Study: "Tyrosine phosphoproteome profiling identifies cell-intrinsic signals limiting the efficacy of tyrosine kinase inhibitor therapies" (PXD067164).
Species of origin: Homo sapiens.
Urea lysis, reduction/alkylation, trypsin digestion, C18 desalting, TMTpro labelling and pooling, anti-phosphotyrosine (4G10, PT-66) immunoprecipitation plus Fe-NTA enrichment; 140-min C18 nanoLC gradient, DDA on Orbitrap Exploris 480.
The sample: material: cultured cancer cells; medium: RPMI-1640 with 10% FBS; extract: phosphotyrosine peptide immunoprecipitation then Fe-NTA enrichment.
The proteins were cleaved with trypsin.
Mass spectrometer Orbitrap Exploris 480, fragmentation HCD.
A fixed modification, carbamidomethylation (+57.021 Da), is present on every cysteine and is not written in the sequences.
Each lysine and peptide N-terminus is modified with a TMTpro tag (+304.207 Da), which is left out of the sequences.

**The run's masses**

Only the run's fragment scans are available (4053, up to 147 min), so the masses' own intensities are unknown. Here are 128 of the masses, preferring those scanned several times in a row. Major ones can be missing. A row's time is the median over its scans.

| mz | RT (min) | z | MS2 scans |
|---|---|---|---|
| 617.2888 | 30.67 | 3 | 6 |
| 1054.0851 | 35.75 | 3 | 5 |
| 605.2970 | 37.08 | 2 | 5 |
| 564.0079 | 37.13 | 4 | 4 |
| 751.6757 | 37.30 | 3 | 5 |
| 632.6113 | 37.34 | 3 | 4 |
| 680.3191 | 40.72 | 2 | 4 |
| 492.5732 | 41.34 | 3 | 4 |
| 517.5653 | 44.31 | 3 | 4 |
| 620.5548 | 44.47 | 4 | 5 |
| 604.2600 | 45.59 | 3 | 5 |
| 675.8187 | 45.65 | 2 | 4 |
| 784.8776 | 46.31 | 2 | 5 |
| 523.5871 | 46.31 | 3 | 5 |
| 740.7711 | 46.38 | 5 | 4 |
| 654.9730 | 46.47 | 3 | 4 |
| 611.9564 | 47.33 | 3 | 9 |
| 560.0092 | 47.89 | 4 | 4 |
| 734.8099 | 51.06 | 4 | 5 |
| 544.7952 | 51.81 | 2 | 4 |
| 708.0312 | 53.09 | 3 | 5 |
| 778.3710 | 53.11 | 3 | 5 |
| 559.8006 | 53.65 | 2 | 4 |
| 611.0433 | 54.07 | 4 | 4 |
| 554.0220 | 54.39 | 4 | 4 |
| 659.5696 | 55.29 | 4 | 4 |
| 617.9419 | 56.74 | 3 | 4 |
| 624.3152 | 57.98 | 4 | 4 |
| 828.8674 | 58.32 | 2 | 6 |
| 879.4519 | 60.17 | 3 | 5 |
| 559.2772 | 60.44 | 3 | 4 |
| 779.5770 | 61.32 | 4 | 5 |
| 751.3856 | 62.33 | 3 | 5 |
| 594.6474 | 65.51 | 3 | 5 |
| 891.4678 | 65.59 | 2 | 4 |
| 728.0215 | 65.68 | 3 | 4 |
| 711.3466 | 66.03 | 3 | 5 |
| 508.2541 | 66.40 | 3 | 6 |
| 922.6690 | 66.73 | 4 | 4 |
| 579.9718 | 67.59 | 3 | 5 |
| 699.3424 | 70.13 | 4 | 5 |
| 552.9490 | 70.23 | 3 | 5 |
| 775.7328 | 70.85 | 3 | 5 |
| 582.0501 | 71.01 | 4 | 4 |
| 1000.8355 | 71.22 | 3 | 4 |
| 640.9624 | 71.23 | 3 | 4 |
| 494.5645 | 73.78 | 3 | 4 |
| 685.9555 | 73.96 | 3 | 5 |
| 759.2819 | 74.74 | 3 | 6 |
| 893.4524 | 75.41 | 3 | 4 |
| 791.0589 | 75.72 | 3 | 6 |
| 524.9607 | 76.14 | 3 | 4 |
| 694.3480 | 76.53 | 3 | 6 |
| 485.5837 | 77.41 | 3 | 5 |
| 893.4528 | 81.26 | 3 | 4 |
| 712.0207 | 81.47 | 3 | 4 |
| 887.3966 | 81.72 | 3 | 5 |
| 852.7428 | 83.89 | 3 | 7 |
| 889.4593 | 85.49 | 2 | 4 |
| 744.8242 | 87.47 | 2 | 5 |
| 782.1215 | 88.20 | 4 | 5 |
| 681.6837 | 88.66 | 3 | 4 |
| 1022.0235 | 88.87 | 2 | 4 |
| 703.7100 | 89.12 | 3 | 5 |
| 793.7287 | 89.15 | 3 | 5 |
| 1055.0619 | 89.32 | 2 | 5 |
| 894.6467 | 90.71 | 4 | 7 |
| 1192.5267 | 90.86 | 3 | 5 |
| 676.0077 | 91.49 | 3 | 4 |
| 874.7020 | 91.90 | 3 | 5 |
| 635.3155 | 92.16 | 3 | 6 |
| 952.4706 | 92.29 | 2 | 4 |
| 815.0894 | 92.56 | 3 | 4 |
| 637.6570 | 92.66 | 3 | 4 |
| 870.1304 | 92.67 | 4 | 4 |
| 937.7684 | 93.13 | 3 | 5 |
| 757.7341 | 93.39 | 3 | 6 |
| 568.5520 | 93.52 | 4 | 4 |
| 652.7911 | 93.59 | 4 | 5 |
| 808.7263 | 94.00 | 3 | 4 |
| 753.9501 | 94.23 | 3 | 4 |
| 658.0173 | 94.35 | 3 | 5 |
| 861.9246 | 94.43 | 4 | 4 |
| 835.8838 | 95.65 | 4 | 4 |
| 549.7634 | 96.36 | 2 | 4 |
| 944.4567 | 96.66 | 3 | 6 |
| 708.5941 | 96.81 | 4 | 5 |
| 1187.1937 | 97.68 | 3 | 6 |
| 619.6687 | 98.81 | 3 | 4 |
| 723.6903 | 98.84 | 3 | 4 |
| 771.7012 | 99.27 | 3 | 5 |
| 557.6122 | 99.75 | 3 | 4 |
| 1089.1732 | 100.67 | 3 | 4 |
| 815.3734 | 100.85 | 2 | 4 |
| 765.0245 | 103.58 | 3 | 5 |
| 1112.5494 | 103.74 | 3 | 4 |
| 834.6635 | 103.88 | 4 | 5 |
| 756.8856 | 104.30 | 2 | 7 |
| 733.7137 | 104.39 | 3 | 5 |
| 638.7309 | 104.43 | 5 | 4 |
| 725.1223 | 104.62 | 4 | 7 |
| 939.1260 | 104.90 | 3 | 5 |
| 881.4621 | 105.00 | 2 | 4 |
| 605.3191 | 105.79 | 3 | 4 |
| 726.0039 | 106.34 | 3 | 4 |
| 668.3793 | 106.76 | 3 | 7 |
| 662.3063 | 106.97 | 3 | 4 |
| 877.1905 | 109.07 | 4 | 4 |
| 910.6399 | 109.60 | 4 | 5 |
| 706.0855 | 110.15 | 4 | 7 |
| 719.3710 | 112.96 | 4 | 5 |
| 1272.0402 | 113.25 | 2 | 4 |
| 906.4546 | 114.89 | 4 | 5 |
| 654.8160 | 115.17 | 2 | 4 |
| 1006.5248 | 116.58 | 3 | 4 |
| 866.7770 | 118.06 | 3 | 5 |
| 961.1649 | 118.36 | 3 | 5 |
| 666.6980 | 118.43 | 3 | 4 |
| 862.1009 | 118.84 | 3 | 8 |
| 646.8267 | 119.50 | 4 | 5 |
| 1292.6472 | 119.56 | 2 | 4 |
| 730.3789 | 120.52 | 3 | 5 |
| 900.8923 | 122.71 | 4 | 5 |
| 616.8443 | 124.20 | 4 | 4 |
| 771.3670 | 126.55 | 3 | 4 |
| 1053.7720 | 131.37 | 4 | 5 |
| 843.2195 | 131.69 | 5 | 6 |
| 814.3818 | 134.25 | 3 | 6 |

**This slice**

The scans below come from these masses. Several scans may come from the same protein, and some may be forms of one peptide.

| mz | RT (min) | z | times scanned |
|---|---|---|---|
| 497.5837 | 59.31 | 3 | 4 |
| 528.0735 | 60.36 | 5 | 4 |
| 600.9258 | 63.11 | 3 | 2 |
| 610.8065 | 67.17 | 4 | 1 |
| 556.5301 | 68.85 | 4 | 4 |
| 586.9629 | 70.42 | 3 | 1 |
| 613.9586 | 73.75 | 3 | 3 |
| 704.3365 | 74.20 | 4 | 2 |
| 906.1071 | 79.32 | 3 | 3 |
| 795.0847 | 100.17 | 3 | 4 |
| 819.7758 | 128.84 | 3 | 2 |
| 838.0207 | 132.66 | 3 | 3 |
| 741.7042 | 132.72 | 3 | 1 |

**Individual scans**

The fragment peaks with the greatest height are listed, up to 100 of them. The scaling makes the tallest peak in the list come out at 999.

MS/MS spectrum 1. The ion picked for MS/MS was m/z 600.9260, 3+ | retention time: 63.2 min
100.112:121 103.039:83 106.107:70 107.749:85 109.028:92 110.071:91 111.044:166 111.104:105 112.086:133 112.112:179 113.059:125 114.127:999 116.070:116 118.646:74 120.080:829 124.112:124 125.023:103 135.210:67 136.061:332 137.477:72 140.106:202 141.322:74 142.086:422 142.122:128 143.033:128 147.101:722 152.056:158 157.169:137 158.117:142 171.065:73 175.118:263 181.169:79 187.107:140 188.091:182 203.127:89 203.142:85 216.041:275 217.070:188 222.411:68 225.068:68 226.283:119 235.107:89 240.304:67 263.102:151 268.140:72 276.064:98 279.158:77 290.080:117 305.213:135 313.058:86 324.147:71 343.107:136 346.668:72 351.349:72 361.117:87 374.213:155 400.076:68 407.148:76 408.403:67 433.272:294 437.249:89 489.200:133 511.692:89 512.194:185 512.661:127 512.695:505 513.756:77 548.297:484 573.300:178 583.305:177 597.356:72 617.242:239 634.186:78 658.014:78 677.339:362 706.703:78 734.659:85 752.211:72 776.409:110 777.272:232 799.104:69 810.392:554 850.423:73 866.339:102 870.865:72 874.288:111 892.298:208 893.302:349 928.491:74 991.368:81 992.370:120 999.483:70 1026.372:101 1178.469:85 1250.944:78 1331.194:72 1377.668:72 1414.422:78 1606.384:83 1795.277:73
Ion assignments: 175.118 (y1 +R), 374.213 (y3 +AQ), 617.242 (y4 +Y(+79.97)), 777.272 (y5 +C), 892.298 (y6 +D), 991.368 (y7 +V), 433.272 (b1 +Q), 548.297 (b2 +D), 810.392 (b4 +FD), 874.288 (y6-H2O), 112.086 (immonium R-NH3), 120.080 (immonium F), 216.041 (immonium Y(ph)), 305.213 (tag ion)
Top candidate: QDFDVDCY(+79.97)AQR - 99%

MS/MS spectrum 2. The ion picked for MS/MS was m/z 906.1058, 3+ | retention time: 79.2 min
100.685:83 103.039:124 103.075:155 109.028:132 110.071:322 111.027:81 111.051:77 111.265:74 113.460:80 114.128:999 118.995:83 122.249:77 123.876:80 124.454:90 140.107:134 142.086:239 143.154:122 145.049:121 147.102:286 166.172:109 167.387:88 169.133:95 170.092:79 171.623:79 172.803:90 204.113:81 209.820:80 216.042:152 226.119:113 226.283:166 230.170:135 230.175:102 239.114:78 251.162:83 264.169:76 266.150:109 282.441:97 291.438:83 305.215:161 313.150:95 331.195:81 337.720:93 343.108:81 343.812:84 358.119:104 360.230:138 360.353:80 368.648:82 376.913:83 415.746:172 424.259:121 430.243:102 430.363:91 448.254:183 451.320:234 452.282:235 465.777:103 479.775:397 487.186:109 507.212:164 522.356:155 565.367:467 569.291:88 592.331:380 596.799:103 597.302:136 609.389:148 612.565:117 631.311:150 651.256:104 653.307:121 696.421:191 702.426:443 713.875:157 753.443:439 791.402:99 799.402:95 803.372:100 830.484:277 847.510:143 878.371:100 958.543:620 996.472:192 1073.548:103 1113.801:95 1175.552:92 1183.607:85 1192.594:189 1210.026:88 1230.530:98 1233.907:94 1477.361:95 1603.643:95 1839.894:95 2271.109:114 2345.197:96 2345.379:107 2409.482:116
Ion assignments: 451.320 (y1 +K), 522.356 (y2 +A), 609.389 (y3 +S), 696.421 (y4 +S), 753.443 (y5 +G), 996.472 (y6 +Y(+79.97)), 1192.594 (y8 +PV), 596.799 (y8^2), 452.282 (b1 +F), 565.367 (b2 +I), 702.426 (b3 +H), 830.484 (b4 +Q), 415.746 (b4^2), 958.543 (b5 +Q), 479.775 (b5^2), 592.331 (b7^2 +PQ), 631.311 (y9-H3PO4^2), 713.875 (b10-H3PO4^2), 313.150 (PQS internal), 110.071 (immonium H), 216.042 (immonium Y(ph)), 305.215 (tag ion), 597.302 (y8^2+i)
Top candidate: FIHQQPQSSS(+79.97)PVY(+79.97)GSSAK - 85% or FIHQQPQSS(+79.97)SPVY(+79.97)GSSAK - 5% or FIHQQPQS(+79.97)SSPVY(+79.97)GSSAK - 5%
The site of the modification is ambiguous.

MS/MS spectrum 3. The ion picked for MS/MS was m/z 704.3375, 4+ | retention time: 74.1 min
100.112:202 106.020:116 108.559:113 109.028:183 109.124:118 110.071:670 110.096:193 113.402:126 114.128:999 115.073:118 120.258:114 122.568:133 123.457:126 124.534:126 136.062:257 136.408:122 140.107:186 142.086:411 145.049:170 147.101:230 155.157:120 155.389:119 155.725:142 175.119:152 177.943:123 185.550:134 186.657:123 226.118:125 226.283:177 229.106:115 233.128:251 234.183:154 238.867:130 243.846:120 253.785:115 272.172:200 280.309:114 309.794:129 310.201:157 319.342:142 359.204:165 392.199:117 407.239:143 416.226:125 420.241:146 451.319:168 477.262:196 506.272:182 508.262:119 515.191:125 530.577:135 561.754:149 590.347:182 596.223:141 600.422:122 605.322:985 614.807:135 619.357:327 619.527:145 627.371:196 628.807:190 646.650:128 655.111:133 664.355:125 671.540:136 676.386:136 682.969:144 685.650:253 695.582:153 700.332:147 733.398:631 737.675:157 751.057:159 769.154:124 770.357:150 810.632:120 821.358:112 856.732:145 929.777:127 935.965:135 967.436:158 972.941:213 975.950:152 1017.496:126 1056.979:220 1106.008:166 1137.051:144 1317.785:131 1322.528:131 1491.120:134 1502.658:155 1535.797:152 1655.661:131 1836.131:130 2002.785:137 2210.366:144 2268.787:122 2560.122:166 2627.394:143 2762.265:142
Ion assignments: 175.119 (y1 +R), 272.172 (y2 +P), 359.204 (y3 +S), 506.272 (y4 +F), 619.357 (y5 +L), 733.398 (y6 +N), 1056.979 (y13^2), 420.241 (b1 +D), 477.262 (b2 +G), 605.322 (b3 +Q), 972.941 (b10^2), 770.357 (b13^3 +HNL), 110.071 (immonium H)
Top candidate: DGQPYCEKDY(+79.97)HNLFSPR - 80% or DGQPY(+79.97)CEKDYHNLFSPR - 15%
The site of the modification is ambiguous.

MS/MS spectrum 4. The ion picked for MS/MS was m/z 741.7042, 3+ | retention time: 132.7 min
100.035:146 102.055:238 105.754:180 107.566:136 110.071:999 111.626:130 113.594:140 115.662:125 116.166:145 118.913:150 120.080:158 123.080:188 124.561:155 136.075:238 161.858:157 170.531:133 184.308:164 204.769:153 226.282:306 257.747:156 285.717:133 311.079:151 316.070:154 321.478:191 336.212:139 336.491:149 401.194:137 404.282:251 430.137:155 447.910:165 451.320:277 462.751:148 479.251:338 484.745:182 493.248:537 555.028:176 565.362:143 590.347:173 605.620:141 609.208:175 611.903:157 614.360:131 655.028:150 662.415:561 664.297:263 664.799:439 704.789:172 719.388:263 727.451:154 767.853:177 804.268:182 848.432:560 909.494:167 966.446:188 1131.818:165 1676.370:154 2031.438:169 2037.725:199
Ion assignments: 451.320 (y1 +K), 565.362 (y2 +N), 662.415 (y3 +P), 404.282 (b1 +V), 590.347 (b3 +GE), 719.388 (b4 +E), 848.432 (b5 +E), 493.248 (b6^2 +H), 664.297 (b8^2 +VY(+79.97)), 430.137 (VY(+79.97)S internal), 609.208 (EHVY(+79.97) internal), 102.055 (immonium E), 110.071 (immonium H), 120.080 (immonium F), 136.075 (immonium Y)
Top candidate: VGEEEHVY(+79.97)SFPNK - 98%

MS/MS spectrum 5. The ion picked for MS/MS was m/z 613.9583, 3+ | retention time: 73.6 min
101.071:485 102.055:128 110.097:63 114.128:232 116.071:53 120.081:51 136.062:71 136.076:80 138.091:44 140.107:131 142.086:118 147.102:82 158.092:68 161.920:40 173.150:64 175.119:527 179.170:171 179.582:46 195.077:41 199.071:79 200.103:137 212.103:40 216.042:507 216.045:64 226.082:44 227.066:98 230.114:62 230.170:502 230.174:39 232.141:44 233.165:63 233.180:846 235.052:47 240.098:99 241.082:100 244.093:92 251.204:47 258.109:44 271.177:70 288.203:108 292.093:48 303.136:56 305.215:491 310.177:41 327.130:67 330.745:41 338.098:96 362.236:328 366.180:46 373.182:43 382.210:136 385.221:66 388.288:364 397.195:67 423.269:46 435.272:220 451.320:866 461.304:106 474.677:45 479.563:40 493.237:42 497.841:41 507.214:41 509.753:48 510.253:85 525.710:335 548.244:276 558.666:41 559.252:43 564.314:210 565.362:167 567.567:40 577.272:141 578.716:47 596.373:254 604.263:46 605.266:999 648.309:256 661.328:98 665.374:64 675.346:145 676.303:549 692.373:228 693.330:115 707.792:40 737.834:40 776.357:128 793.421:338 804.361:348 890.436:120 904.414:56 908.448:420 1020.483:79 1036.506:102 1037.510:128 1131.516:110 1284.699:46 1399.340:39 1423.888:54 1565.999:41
Ion assignments: 175.119 (y1 +R), 288.203 (y2 +L), 435.272 (y3 +F), 564.314 (y4 +E), 692.373 (y5 +Q), 793.421 (y6 +T), 908.448 (y7 +D), 1036.506 (y8 +Q), 362.236 (b1 +G), 605.266 (b2 +Y(+79.97)), 676.303 (b3 +A), 804.361 (b4 +Q), 158.092 (y1-NH3), 271.177 (y2-NH3), 675.346 (y5-NH3), 890.436 (y7-H2O), 509.753 (y8-H2O^2), 577.272 (a2), 648.309 (a3), 101.071 (immonium Q), 102.055 (immonium E), 120.081 (immonium F), 136.076 (immonium Y), 216.042 (immonium Y(ph)), 305.215 (tag ion), 1037.510 (y8+i)
Top candidate: GY(+79.97)AQQDTQEFLR - 99%

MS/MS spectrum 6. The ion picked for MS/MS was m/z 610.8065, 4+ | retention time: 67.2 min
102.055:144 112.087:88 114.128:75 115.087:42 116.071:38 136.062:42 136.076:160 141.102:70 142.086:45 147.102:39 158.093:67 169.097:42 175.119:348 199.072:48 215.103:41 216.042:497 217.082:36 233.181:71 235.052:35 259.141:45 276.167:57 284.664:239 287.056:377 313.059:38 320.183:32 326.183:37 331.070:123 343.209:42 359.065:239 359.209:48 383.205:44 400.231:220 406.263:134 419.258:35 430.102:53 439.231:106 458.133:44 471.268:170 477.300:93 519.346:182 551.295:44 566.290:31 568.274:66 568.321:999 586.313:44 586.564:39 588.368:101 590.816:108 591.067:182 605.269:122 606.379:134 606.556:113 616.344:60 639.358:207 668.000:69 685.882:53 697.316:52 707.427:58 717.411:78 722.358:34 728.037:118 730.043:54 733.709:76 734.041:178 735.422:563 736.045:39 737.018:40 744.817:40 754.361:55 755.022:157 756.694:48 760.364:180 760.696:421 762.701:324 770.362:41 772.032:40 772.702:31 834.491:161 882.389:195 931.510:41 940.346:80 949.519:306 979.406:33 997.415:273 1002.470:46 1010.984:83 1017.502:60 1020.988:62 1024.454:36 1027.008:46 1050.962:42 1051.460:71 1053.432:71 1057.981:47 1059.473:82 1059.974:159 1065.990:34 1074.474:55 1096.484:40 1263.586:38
Ion assignments: 175.119 (y1 +R), 276.167 (y2 +T), 439.231 (y3 +Y), 568.274 (y4 +E), 697.316 (y5 +E), 940.346 (y6 +Y(+79.97)), 1053.432 (y7 +L), 605.269 (y8^2 +R), 477.300 (b3^2 +SKE), 616.344 (b5^2 +YD), 668.000 (b10^3), 722.358 (b11^3 +Y), 158.093 (y1-NH3), 259.141 (y2-NH3), 685.882 (b6-NH3^2), 586.313 (prec-H3PO4^4), 606.556 (prec-NH3^4), 102.055 (immonium E), 112.087 (immonium R-NH3), 136.076 (immonium Y), 216.042 (immonium Y(ph)), 586.564 (prec-H3PO4^4+i)
Top candidate: SKEYDRLY(+79.97)EEYTR - 90%

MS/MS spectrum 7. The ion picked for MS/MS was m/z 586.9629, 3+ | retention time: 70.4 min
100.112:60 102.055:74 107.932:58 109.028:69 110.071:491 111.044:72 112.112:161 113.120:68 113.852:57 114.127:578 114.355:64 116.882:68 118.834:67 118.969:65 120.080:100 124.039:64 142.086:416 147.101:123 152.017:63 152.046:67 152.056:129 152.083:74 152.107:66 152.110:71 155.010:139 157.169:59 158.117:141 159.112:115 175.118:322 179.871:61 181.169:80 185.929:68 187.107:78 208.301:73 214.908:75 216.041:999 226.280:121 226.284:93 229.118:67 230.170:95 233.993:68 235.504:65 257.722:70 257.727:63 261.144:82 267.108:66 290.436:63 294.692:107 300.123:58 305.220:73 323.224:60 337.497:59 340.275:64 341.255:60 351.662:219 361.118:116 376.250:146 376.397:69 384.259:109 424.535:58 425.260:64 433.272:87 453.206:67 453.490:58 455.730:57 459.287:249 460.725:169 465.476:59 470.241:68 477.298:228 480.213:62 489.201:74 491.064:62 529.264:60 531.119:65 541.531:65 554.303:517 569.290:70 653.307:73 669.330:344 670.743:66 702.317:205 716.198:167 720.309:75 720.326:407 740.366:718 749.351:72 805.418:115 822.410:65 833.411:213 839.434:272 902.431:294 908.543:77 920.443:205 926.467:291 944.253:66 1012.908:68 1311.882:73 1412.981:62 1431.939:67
Ion assignments: 175.118 (y1 +R), 425.260 (y3 +HL), 554.303 (y4 +E), 669.330 (y5 +D), 740.366 (y6 +A), 839.434 (y7 +V), 926.467 (y8 +S), 376.250 (b1 +A), 477.298 (b2 +T), 720.326 (b3 +Y(+79.97)), 833.411 (b4 +L), 920.443 (b5 +S), 822.410 (y7-NH3), 459.287 (b2-H2O), 702.317 (b3-H2O), 902.431 (b5-H2O), 805.418 (a4), 102.055 (immonium E), 110.071 (immonium H), 216.041 (immonium Y(ph))
Top candidate: ATY(+79.97)LSVADEHLR - 99%

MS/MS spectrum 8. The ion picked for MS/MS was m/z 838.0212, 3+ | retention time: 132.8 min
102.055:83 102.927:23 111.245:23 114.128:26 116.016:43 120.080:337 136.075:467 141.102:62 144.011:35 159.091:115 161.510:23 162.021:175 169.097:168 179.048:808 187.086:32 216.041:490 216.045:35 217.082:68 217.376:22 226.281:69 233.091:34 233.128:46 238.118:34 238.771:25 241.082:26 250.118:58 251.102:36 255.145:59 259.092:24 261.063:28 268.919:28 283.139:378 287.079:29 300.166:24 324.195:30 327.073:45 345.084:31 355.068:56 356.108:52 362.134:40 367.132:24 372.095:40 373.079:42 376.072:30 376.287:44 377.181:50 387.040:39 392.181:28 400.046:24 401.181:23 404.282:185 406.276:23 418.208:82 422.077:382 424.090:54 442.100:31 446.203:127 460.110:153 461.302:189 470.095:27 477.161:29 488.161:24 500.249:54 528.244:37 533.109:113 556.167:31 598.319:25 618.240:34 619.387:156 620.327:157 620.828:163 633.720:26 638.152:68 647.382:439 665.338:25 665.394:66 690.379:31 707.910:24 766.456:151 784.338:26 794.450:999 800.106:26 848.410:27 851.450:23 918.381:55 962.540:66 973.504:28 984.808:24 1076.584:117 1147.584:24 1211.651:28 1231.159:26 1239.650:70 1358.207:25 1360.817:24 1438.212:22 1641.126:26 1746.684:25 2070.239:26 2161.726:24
Ion assignments: 179.048 (y1 +C), 422.077 (y2 +Y(+79.97)), 638.152 (y4 +SE), 404.282 (b1 +V), 461.302 (b2 +G), 647.382 (b3 +W), 794.450 (b4 +F), 962.540 (b6 +PA), 1076.584 (b7 +N), 1239.650 (b8 +Y), 533.109 (y3-H2O), 376.287 (a1), 619.387 (a3), 766.456 (a4), 1211.651 (a8), 141.102 (PA-CO internal), 169.097 (PA internal), 217.082 (SE internal), 233.091 (YS-H2O internal), 241.082 (EE-H2O internal), 251.102 (YS internal), 259.092 (EE internal), 283.139 (PAN internal), 345.084 (EY(+79.97)-CO internal), 355.068 (EY(+79.97)-H2O internal), 373.079 (EY(+79.97) internal), 377.181 (NYV internal), 392.181 (YVE internal), 442.100 (SEY(+79.97)-H2O internal), 446.203 (PANY internal), 460.110 (SEY(+79.97) internal), 102.055 (immonium E), 120.080 (immonium F), 136.075 (immonium Y), 159.091 (immonium W), 216.041 (immonium Y(ph))
Top candidate: VGWFPANYVEEDYSEY(+79.97)C - 99%

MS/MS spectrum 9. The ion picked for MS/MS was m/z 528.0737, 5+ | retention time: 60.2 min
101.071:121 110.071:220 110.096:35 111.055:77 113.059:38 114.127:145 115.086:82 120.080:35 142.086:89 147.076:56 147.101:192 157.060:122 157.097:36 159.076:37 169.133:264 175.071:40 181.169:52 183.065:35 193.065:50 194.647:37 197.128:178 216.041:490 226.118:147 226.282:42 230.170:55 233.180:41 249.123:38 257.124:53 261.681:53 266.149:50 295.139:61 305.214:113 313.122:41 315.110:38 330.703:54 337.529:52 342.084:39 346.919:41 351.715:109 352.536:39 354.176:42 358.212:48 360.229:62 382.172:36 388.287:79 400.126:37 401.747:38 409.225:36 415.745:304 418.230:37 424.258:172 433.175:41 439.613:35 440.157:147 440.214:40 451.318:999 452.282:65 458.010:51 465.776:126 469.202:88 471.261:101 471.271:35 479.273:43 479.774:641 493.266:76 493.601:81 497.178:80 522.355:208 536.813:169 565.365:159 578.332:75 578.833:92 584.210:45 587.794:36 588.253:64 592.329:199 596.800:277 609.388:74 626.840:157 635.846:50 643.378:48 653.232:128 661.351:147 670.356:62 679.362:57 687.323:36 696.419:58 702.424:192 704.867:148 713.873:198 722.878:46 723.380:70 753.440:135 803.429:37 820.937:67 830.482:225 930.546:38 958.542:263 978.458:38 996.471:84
Compared with scan 2, the neutral mass is about 79.96 Da lighter. Recurring here: scan 2's b7^2, y1, y2, y3, y4, y5, y6 and y8^2.
Ion assignments: 451.318 (y1 +K), 522.355 (y2 +A), 261.681 (y2^2), 609.388 (y3 +S), 696.419 (y4 +S), 753.440 (y5 +G), 996.471 (y6 +Y(+79.97)), 596.800 (y8^2 +PV), 452.282 (b1 +F), 565.365 (b2 +I), 702.424 (b3 +H), 351.715 (b3^2), 830.482 (b4 +Q), 415.745 (b4^2), 958.542 (b5 +Q), 479.774 (b5^2), 592.329 (b7^2 +PQ), 635.846 (b8^2 +S), 679.362 (b9^2 +S), 722.878 (b10^2 +S), 820.937 (b12^2 +PV), 978.458 (y6-H2O), 587.794 (y8-H2O^2), 471.261 (b5-NH3^2), 626.840 (b8-H2O^2), 670.356 (b9-H2O^2), 713.873 (b10-H2O^2), 930.546 (a5), 147.076 (SS-CO internal), 157.060 (SS-H2O internal), 159.076 (SA internal), 169.133 (PV-CO internal), 175.071 (SS internal), 197.128 (PV internal), 226.118 (QP internal), 257.124 (QQ internal), 354.176 (QQP internal), 400.126 (VY(+79.97)G internal), 440.157 (PVY(+79.97) internal), 497.178 (PVY(+79.97)G internal), 584.210 (PVY(+79.97)GS internal), 101.071 (immonium Q), 110.071 (immonium H), 120.080 (immonium F), 216.041 (immonium Y(ph)), 305.214 (tag ion), 723.380 (b10^2+i)
Top candidate: FIHQQPQSSSPVY(+79.97)GSSAK - 99%

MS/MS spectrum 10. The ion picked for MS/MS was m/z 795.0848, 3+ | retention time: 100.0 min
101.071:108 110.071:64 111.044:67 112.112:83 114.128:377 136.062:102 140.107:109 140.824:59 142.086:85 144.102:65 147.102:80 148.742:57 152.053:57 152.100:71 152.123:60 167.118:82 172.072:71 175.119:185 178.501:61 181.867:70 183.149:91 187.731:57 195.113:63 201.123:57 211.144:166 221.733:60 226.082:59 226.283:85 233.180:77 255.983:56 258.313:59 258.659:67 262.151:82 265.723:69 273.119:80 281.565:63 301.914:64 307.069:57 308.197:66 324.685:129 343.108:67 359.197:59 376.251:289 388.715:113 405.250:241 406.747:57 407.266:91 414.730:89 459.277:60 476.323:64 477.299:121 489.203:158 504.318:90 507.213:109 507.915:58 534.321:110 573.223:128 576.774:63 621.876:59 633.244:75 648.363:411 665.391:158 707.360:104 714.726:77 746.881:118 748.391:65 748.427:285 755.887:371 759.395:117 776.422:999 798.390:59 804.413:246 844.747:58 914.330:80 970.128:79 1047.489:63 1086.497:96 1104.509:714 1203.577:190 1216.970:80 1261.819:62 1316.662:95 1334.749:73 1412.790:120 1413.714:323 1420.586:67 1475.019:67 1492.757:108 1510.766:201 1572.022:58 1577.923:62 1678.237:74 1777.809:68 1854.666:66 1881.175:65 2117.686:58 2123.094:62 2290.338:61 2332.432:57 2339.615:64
Ion assignments: 175.119 (y1 +R), 262.151 (y2 +S), 1047.489 (y8), 1104.509 (y9 +G), 1203.577 (y10 +V), 1316.662 (y11 +L), 1413.714 (y12 +P), 707.360 (y12^2), 1510.766 (y13 +P), 755.887 (y13^2), 804.413 (y14^2 +P), 376.251 (b1 +A), 477.299 (b2 +T), 534.321 (b3 +G), 648.363 (b4 +N), 776.422 (b5 +Q), 1086.497 (y9-H2O), 1492.757 (y13-H2O), 746.881 (y13-H2O^2), 759.395 (b5-NH3), 748.427 (a5), 167.118 (PP-CO internal), 172.072 (GN internal), 183.149 (PL-CO internal), 195.113 (PP internal), 201.123 (LS internal), 211.144 (PL internal), 273.119 (TGN internal), 308.197 (PPL internal), 405.250 (PPPL internal), 407.266 (PPLV internal), 504.318 (PPPLV internal), 101.071 (immonium Q)
Top candidate: ATGNQPPPLVGTY(+79.97)NTLLSR - 99%

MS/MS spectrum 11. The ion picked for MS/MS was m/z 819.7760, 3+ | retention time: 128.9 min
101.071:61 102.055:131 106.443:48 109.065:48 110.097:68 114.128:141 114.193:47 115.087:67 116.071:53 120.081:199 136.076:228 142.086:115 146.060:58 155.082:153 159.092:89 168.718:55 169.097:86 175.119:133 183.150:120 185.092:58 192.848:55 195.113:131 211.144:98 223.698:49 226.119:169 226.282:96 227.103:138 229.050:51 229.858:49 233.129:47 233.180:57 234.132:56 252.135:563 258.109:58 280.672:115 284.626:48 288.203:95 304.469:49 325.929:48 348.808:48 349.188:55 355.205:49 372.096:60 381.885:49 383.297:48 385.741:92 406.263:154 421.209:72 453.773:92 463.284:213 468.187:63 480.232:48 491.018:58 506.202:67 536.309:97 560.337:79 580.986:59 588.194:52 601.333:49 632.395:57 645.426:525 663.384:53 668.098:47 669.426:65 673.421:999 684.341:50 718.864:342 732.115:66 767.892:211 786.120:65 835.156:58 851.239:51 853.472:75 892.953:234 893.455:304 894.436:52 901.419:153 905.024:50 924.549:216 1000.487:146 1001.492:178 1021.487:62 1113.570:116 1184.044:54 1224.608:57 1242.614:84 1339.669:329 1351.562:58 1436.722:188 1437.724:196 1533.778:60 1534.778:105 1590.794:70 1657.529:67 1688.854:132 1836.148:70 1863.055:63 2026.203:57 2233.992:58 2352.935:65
Ion assignments: 175.119 (y1 +R), 288.203 (y2 +L), 901.419 (y6), 1000.487 (y7 +V), 1113.570 (y8 +I), 1242.614 (y9 +E), 1339.669 (y10 +P), 1436.722 (y11 +P), 718.864 (y11^2), 1533.778 (y12 +P), 1590.794 (y13 +G), 892.953 (y15^2 +PP), 406.263 (b1 +T), 463.284 (b2 +G), 560.337 (b3 +P), 673.421 (b4 +L), 924.549 (b7 +PPG), 1224.608 (y9-H2O), 645.426 (a4), 252.135 (PPG internal), 349.188 (PPGP internal), 421.209 (PPPE internal), 536.309 (PPEIV internal), 101.071 (immonium Q), 102.055 (immonium E), 136.076 (immonium Y), 893.455 (y15^2+i), 1001.492 (y7+i), 1437.724 (y11+i), 1534.778 (y12+i)
Top candidate: TGPLPPGPPPEIVIY(+79.97)QELR - 99%

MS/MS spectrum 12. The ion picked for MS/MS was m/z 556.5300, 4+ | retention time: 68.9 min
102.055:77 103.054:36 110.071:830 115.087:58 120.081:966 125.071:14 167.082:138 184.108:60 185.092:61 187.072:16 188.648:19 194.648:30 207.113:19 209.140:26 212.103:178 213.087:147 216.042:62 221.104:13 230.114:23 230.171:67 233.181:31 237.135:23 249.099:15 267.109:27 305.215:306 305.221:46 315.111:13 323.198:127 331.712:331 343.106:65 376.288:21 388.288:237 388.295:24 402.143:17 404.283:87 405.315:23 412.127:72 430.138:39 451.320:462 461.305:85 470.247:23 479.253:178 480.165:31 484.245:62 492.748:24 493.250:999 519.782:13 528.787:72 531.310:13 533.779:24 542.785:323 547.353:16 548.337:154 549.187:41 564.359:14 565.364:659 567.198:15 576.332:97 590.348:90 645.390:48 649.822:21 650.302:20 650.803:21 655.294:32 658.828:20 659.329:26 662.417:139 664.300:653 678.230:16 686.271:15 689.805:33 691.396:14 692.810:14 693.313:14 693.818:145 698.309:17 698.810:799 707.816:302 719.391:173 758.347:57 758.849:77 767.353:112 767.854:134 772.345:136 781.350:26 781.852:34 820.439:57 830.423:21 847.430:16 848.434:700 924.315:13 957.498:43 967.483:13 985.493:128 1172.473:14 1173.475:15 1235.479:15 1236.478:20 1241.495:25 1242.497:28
The same neutral mass as scan 4, in a different charge state, but 64 min earlier. The peaks in common include scan 4's b3, b4, b5, b6^2, b8^2, y1, y2 and y3.
Ion assignments: 451.320 (y1 +K), 565.364 (y2 +N), 662.417 (y3 +P), 331.712 (y3^2), 404.283 (b1 +V), 461.305 (b2 +G), 590.348 (b3 +E), 719.391 (b4 +E), 848.434 (b5 +E), 985.493 (b6 +H), 493.250 (b6^2), 542.785 (b7^2 +V), 664.300 (b8^2 +Y(+79.97)), 707.816 (b9^2 +S), 781.350 (b10^2 +F), 547.353 (y2-H2O), 548.337 (y2-NH3), 645.390 (y3-NH3), 323.198 (y3-NH3^2), 830.423 (b5-H2O), 967.483 (b6-H2O), 484.245 (b6-H2O^2), 533.779 (b7-H2O^2), 655.294 (b8-H2O^2), 698.810 (b9-H2O^2), 772.345 (b10-H2O^2), 376.288 (a1), 691.396 (a4), 820.439 (a5), 957.498 (a6), 184.108 (PN-CO internal), 187.072 (GE internal), 209.140 (HV-CO internal), 212.103 (PN internal), 237.135 (HV internal), 249.099 (EH-H2O internal), 267.109 (EH internal), 315.111 (VY(+79.97)-CO internal), 343.106 (VY(+79.97) internal), 412.127 (VY(+79.97)S-H2O internal), 430.138 (VY(+79.97)S internal), 480.165 (HVY(+79.97) internal), 567.198 (HVY(+79.97)S internal), 102.055 (immonium E), 110.071 (immonium H), 120.081 (immonium F), 216.042 (immonium Y(ph)), 305.215 (tag ion), 781.852 (b10^2+i)
Top candidate: VGEEEHVY(+79.97)SFPNK - 99%

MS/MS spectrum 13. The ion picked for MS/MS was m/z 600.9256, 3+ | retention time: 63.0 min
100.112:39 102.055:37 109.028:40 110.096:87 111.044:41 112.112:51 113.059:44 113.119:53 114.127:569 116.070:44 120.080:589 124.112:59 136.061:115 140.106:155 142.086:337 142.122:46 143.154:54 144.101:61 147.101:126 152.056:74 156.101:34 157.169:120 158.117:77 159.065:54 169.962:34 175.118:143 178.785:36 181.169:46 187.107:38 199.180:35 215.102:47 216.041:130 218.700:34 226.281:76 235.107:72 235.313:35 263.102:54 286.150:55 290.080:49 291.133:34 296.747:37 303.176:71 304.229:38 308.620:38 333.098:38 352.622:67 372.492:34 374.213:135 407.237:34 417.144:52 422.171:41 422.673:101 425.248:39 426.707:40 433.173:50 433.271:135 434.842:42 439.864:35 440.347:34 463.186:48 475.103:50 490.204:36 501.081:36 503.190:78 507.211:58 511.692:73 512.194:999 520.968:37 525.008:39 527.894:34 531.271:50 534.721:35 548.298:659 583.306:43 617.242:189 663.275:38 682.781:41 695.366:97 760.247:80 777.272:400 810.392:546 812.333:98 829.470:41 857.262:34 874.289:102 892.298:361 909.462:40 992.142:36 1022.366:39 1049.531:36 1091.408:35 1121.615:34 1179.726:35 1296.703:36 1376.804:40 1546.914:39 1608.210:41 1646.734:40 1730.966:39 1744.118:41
Same precursor as scan 1 and at about the same time. The peaks in common include that scan's b1, b2, b4, y1, y3, y4, y5 and y6.
Ion assignments: 175.118 (y1 +R), 303.176 (y2 +Q), 374.213 (y3 +A), 617.242 (y4 +Y(+79.97)), 777.272 (y5 +C), 892.298 (y6 +D), 433.271 (b1 +Q), 548.298 (b2 +D), 695.366 (b3 +F), 810.392 (b4 +D), 909.462 (b5 +V), 286.150 (y2-NH3), 760.247 (y5-NH3), 874.289 (y6-H2O), 531.271 (b2-NH3), 475.103 (CY(+79.97)A internal), 120.080 (immonium F), 216.041 (immonium Y(ph))
Top candidate: QDFDVDCY(+79.97)AQR - 99%

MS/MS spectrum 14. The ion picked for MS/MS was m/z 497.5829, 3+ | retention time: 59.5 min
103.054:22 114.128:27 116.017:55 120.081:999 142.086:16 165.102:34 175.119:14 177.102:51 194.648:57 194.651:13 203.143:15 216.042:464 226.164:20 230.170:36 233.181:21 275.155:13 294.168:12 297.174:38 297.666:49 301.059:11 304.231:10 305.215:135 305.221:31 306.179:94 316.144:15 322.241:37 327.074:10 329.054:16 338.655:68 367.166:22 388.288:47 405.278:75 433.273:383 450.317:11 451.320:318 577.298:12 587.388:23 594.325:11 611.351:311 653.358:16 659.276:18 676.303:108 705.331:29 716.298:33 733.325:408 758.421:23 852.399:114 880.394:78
Ion assignments: 175.119 (y1 +R), 433.273 (b1 +Q), 676.303 (b2 +Y(+79.97)), 659.276 (b2-NH3), 405.278 (a1), 216.042 (immonium Y(ph)), 305.215 (tag ion)
Top candidate: QY(+79.97)NLQERR - 80% or anything else - 20%

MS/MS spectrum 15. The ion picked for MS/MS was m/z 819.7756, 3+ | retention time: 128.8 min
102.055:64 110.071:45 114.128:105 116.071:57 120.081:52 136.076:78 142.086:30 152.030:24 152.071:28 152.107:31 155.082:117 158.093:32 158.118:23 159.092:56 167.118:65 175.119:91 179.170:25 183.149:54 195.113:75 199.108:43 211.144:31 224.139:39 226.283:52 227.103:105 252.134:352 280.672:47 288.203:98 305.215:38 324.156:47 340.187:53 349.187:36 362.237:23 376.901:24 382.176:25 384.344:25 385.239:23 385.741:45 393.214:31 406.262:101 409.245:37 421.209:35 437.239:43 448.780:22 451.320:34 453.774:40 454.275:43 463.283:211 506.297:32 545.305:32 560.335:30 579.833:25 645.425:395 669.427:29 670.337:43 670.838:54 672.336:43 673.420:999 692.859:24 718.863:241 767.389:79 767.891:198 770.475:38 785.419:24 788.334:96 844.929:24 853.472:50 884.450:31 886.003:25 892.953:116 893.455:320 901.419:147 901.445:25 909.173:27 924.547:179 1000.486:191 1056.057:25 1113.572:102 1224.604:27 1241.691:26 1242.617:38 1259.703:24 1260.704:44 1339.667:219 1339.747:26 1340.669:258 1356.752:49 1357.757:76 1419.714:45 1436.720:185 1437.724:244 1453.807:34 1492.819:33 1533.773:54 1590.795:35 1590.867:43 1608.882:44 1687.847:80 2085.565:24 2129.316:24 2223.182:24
The same precursor as scan 11 and at about the same time. The peaks in common include that scan's y8, y9, y10, y11, y11^2, y12, y13 and y15^2.
Ion assignments: 175.119 (y1 +R), 288.203 (y2 +L), 545.305 (y4 +QE), 788.334 (y5 +Y(+79.97)), 901.419 (y6 +I), 1000.486 (y7 +V), 1113.572 (y8 +I), 1242.617 (y9 +E), 1339.667 (y10 +P), 670.337 (y10^2), 1436.720 (y11 +P), 718.863 (y11^2), 1533.773 (y12 +P), 767.389 (y12^2), 1590.795 (y13 +G), 1687.847 (y14 +P), 892.953 (y15^2 +P), 406.262 (b1 +T), 463.283 (b2 +G), 560.335 (b3 +P), 673.420 (b4 +L), 770.475 (b5 +P), 924.547 (b7 +PG), 158.093 (y1-NH3), 1224.604 (y9-H2O), 645.425 (a4), 155.082 (GP internal), 167.118 (PP-CO internal), 183.149 (PL-CO internal), 195.113 (PP internal), 199.108 (PE-CO internal), 211.144 (PL internal), 227.103 (PE internal), 252.134 (PPG internal), 324.156 (PPE internal), 340.187 (PEI internal), 349.187 (PPGP internal), 421.209 (PPPE internal), 437.239 (PPEI internal), 102.055 (immonium E), 136.076 (immonium Y), 305.215 (tag ion), 670.838 (y10^2+i), 1340.669 (y10+i), 1437.724 (y11+i)
Top candidate: TGPLPPGPPPEIVIY(+79.97)QELR - 99%

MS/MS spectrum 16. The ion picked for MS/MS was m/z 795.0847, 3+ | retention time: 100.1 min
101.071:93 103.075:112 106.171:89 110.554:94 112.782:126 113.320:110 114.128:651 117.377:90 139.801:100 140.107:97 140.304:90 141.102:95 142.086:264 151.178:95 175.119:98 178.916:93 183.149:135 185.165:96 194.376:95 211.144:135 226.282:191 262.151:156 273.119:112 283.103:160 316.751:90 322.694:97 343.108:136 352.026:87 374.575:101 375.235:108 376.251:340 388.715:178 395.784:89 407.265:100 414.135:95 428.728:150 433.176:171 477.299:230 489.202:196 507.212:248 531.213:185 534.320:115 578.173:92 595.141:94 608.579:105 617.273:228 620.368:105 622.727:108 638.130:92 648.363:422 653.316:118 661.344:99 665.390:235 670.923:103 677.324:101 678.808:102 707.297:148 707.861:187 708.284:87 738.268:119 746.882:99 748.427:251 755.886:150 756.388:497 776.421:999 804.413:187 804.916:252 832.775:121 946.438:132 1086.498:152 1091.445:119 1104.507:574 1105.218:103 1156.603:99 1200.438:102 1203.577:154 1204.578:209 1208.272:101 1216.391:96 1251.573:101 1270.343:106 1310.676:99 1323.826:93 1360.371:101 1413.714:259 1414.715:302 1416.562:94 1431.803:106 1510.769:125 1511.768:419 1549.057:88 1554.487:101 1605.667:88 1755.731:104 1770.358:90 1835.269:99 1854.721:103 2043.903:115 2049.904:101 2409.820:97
The same precursor as scan 10 and at about the same time. Recurring here: that scan's y1, y2, y9, y10, y12, y13, y13^2 and y14^2.
Ion assignments: 175.119 (y1 +R), 262.151 (y2 +S), 375.235 (y3 +L), 946.438 (y7), 1104.507 (y9 +GT), 1203.577 (y10 +V), 1413.714 (y12 +PL), 1510.769 (y13 +P), 755.886 (y13^2), 804.413 (y14^2 +P), 376.251 (b1 +A), 477.299 (b2 +T), 534.320 (b3 +G), 648.363 (b4 +N), 776.421 (b5 +Q), 1086.498 (y9-H2O), 746.882 (y13-H2O^2), 620.368 (a4), 748.427 (a5), 273.119 (TGN internal), 407.265 (PPLV internal), 101.071 (immonium Q), 804.916 (y14^2+i), 1204.578 (y10+i), 1414.715 (y12+i)
Top candidate: ATGNQPPPLVGTY(+79.97)NTLLSR - 99%

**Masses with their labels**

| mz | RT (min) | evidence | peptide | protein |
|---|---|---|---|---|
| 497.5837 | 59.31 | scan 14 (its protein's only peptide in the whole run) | QY(+79.97)NLQERR (uncertain) | MYH16, if the peptide is right (rests on one peptide) |
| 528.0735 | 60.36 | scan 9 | FIHQQPQSSSPVY(+79.97)GSSAK | PXN |
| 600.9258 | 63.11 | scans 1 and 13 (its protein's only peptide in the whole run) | QDFDVDCY(+79.97)AQR | RAPGEF1 (rests on one peptide) |
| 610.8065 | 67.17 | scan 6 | SKEYDRLY(+79.97)EEYTR | PIK3R3 |
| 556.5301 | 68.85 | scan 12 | VGEEEHVY(+79.97)SFPNK | PXN |
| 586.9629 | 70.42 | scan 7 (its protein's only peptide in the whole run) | ATY(+79.97)LSVADEHLR | TTYH2 (rests on one peptide) |
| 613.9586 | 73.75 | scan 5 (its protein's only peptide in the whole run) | GY(+79.97)AQQDTQEFLR | USP20 (rests on one peptide) |
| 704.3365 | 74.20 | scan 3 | DGQPYCEKDY(+79.97)HNLFSPR (site uncertain) | PXN |
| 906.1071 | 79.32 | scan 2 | FIHQQPQSSS(+79.97)PVY(+79.97)GSSAK (site uncertain) | PXN |
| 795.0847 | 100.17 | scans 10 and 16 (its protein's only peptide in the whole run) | ATGNQPPPLVGTY(+79.97)NTLLSR | DCBLD2 (rests on one peptide) |
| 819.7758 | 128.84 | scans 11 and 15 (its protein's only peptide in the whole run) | TGPLPPGPPPEIVIY(+79.97)QELR | PTGR1 (rests on one peptide) |
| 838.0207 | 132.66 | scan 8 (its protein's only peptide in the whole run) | VGWFPANYVEEDYSEY(+79.97)C | VAV1 (rests on one peptide) |
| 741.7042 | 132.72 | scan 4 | VGEEEHVY(+79.97)SFPNK | PXN |

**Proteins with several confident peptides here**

- Scans 2, 3, 4, 9 and 12: 3 peptides of Paxillin (PXN, P49023). These scans cover residues 76-93, 111-123 and 400-416 of its 591 residues.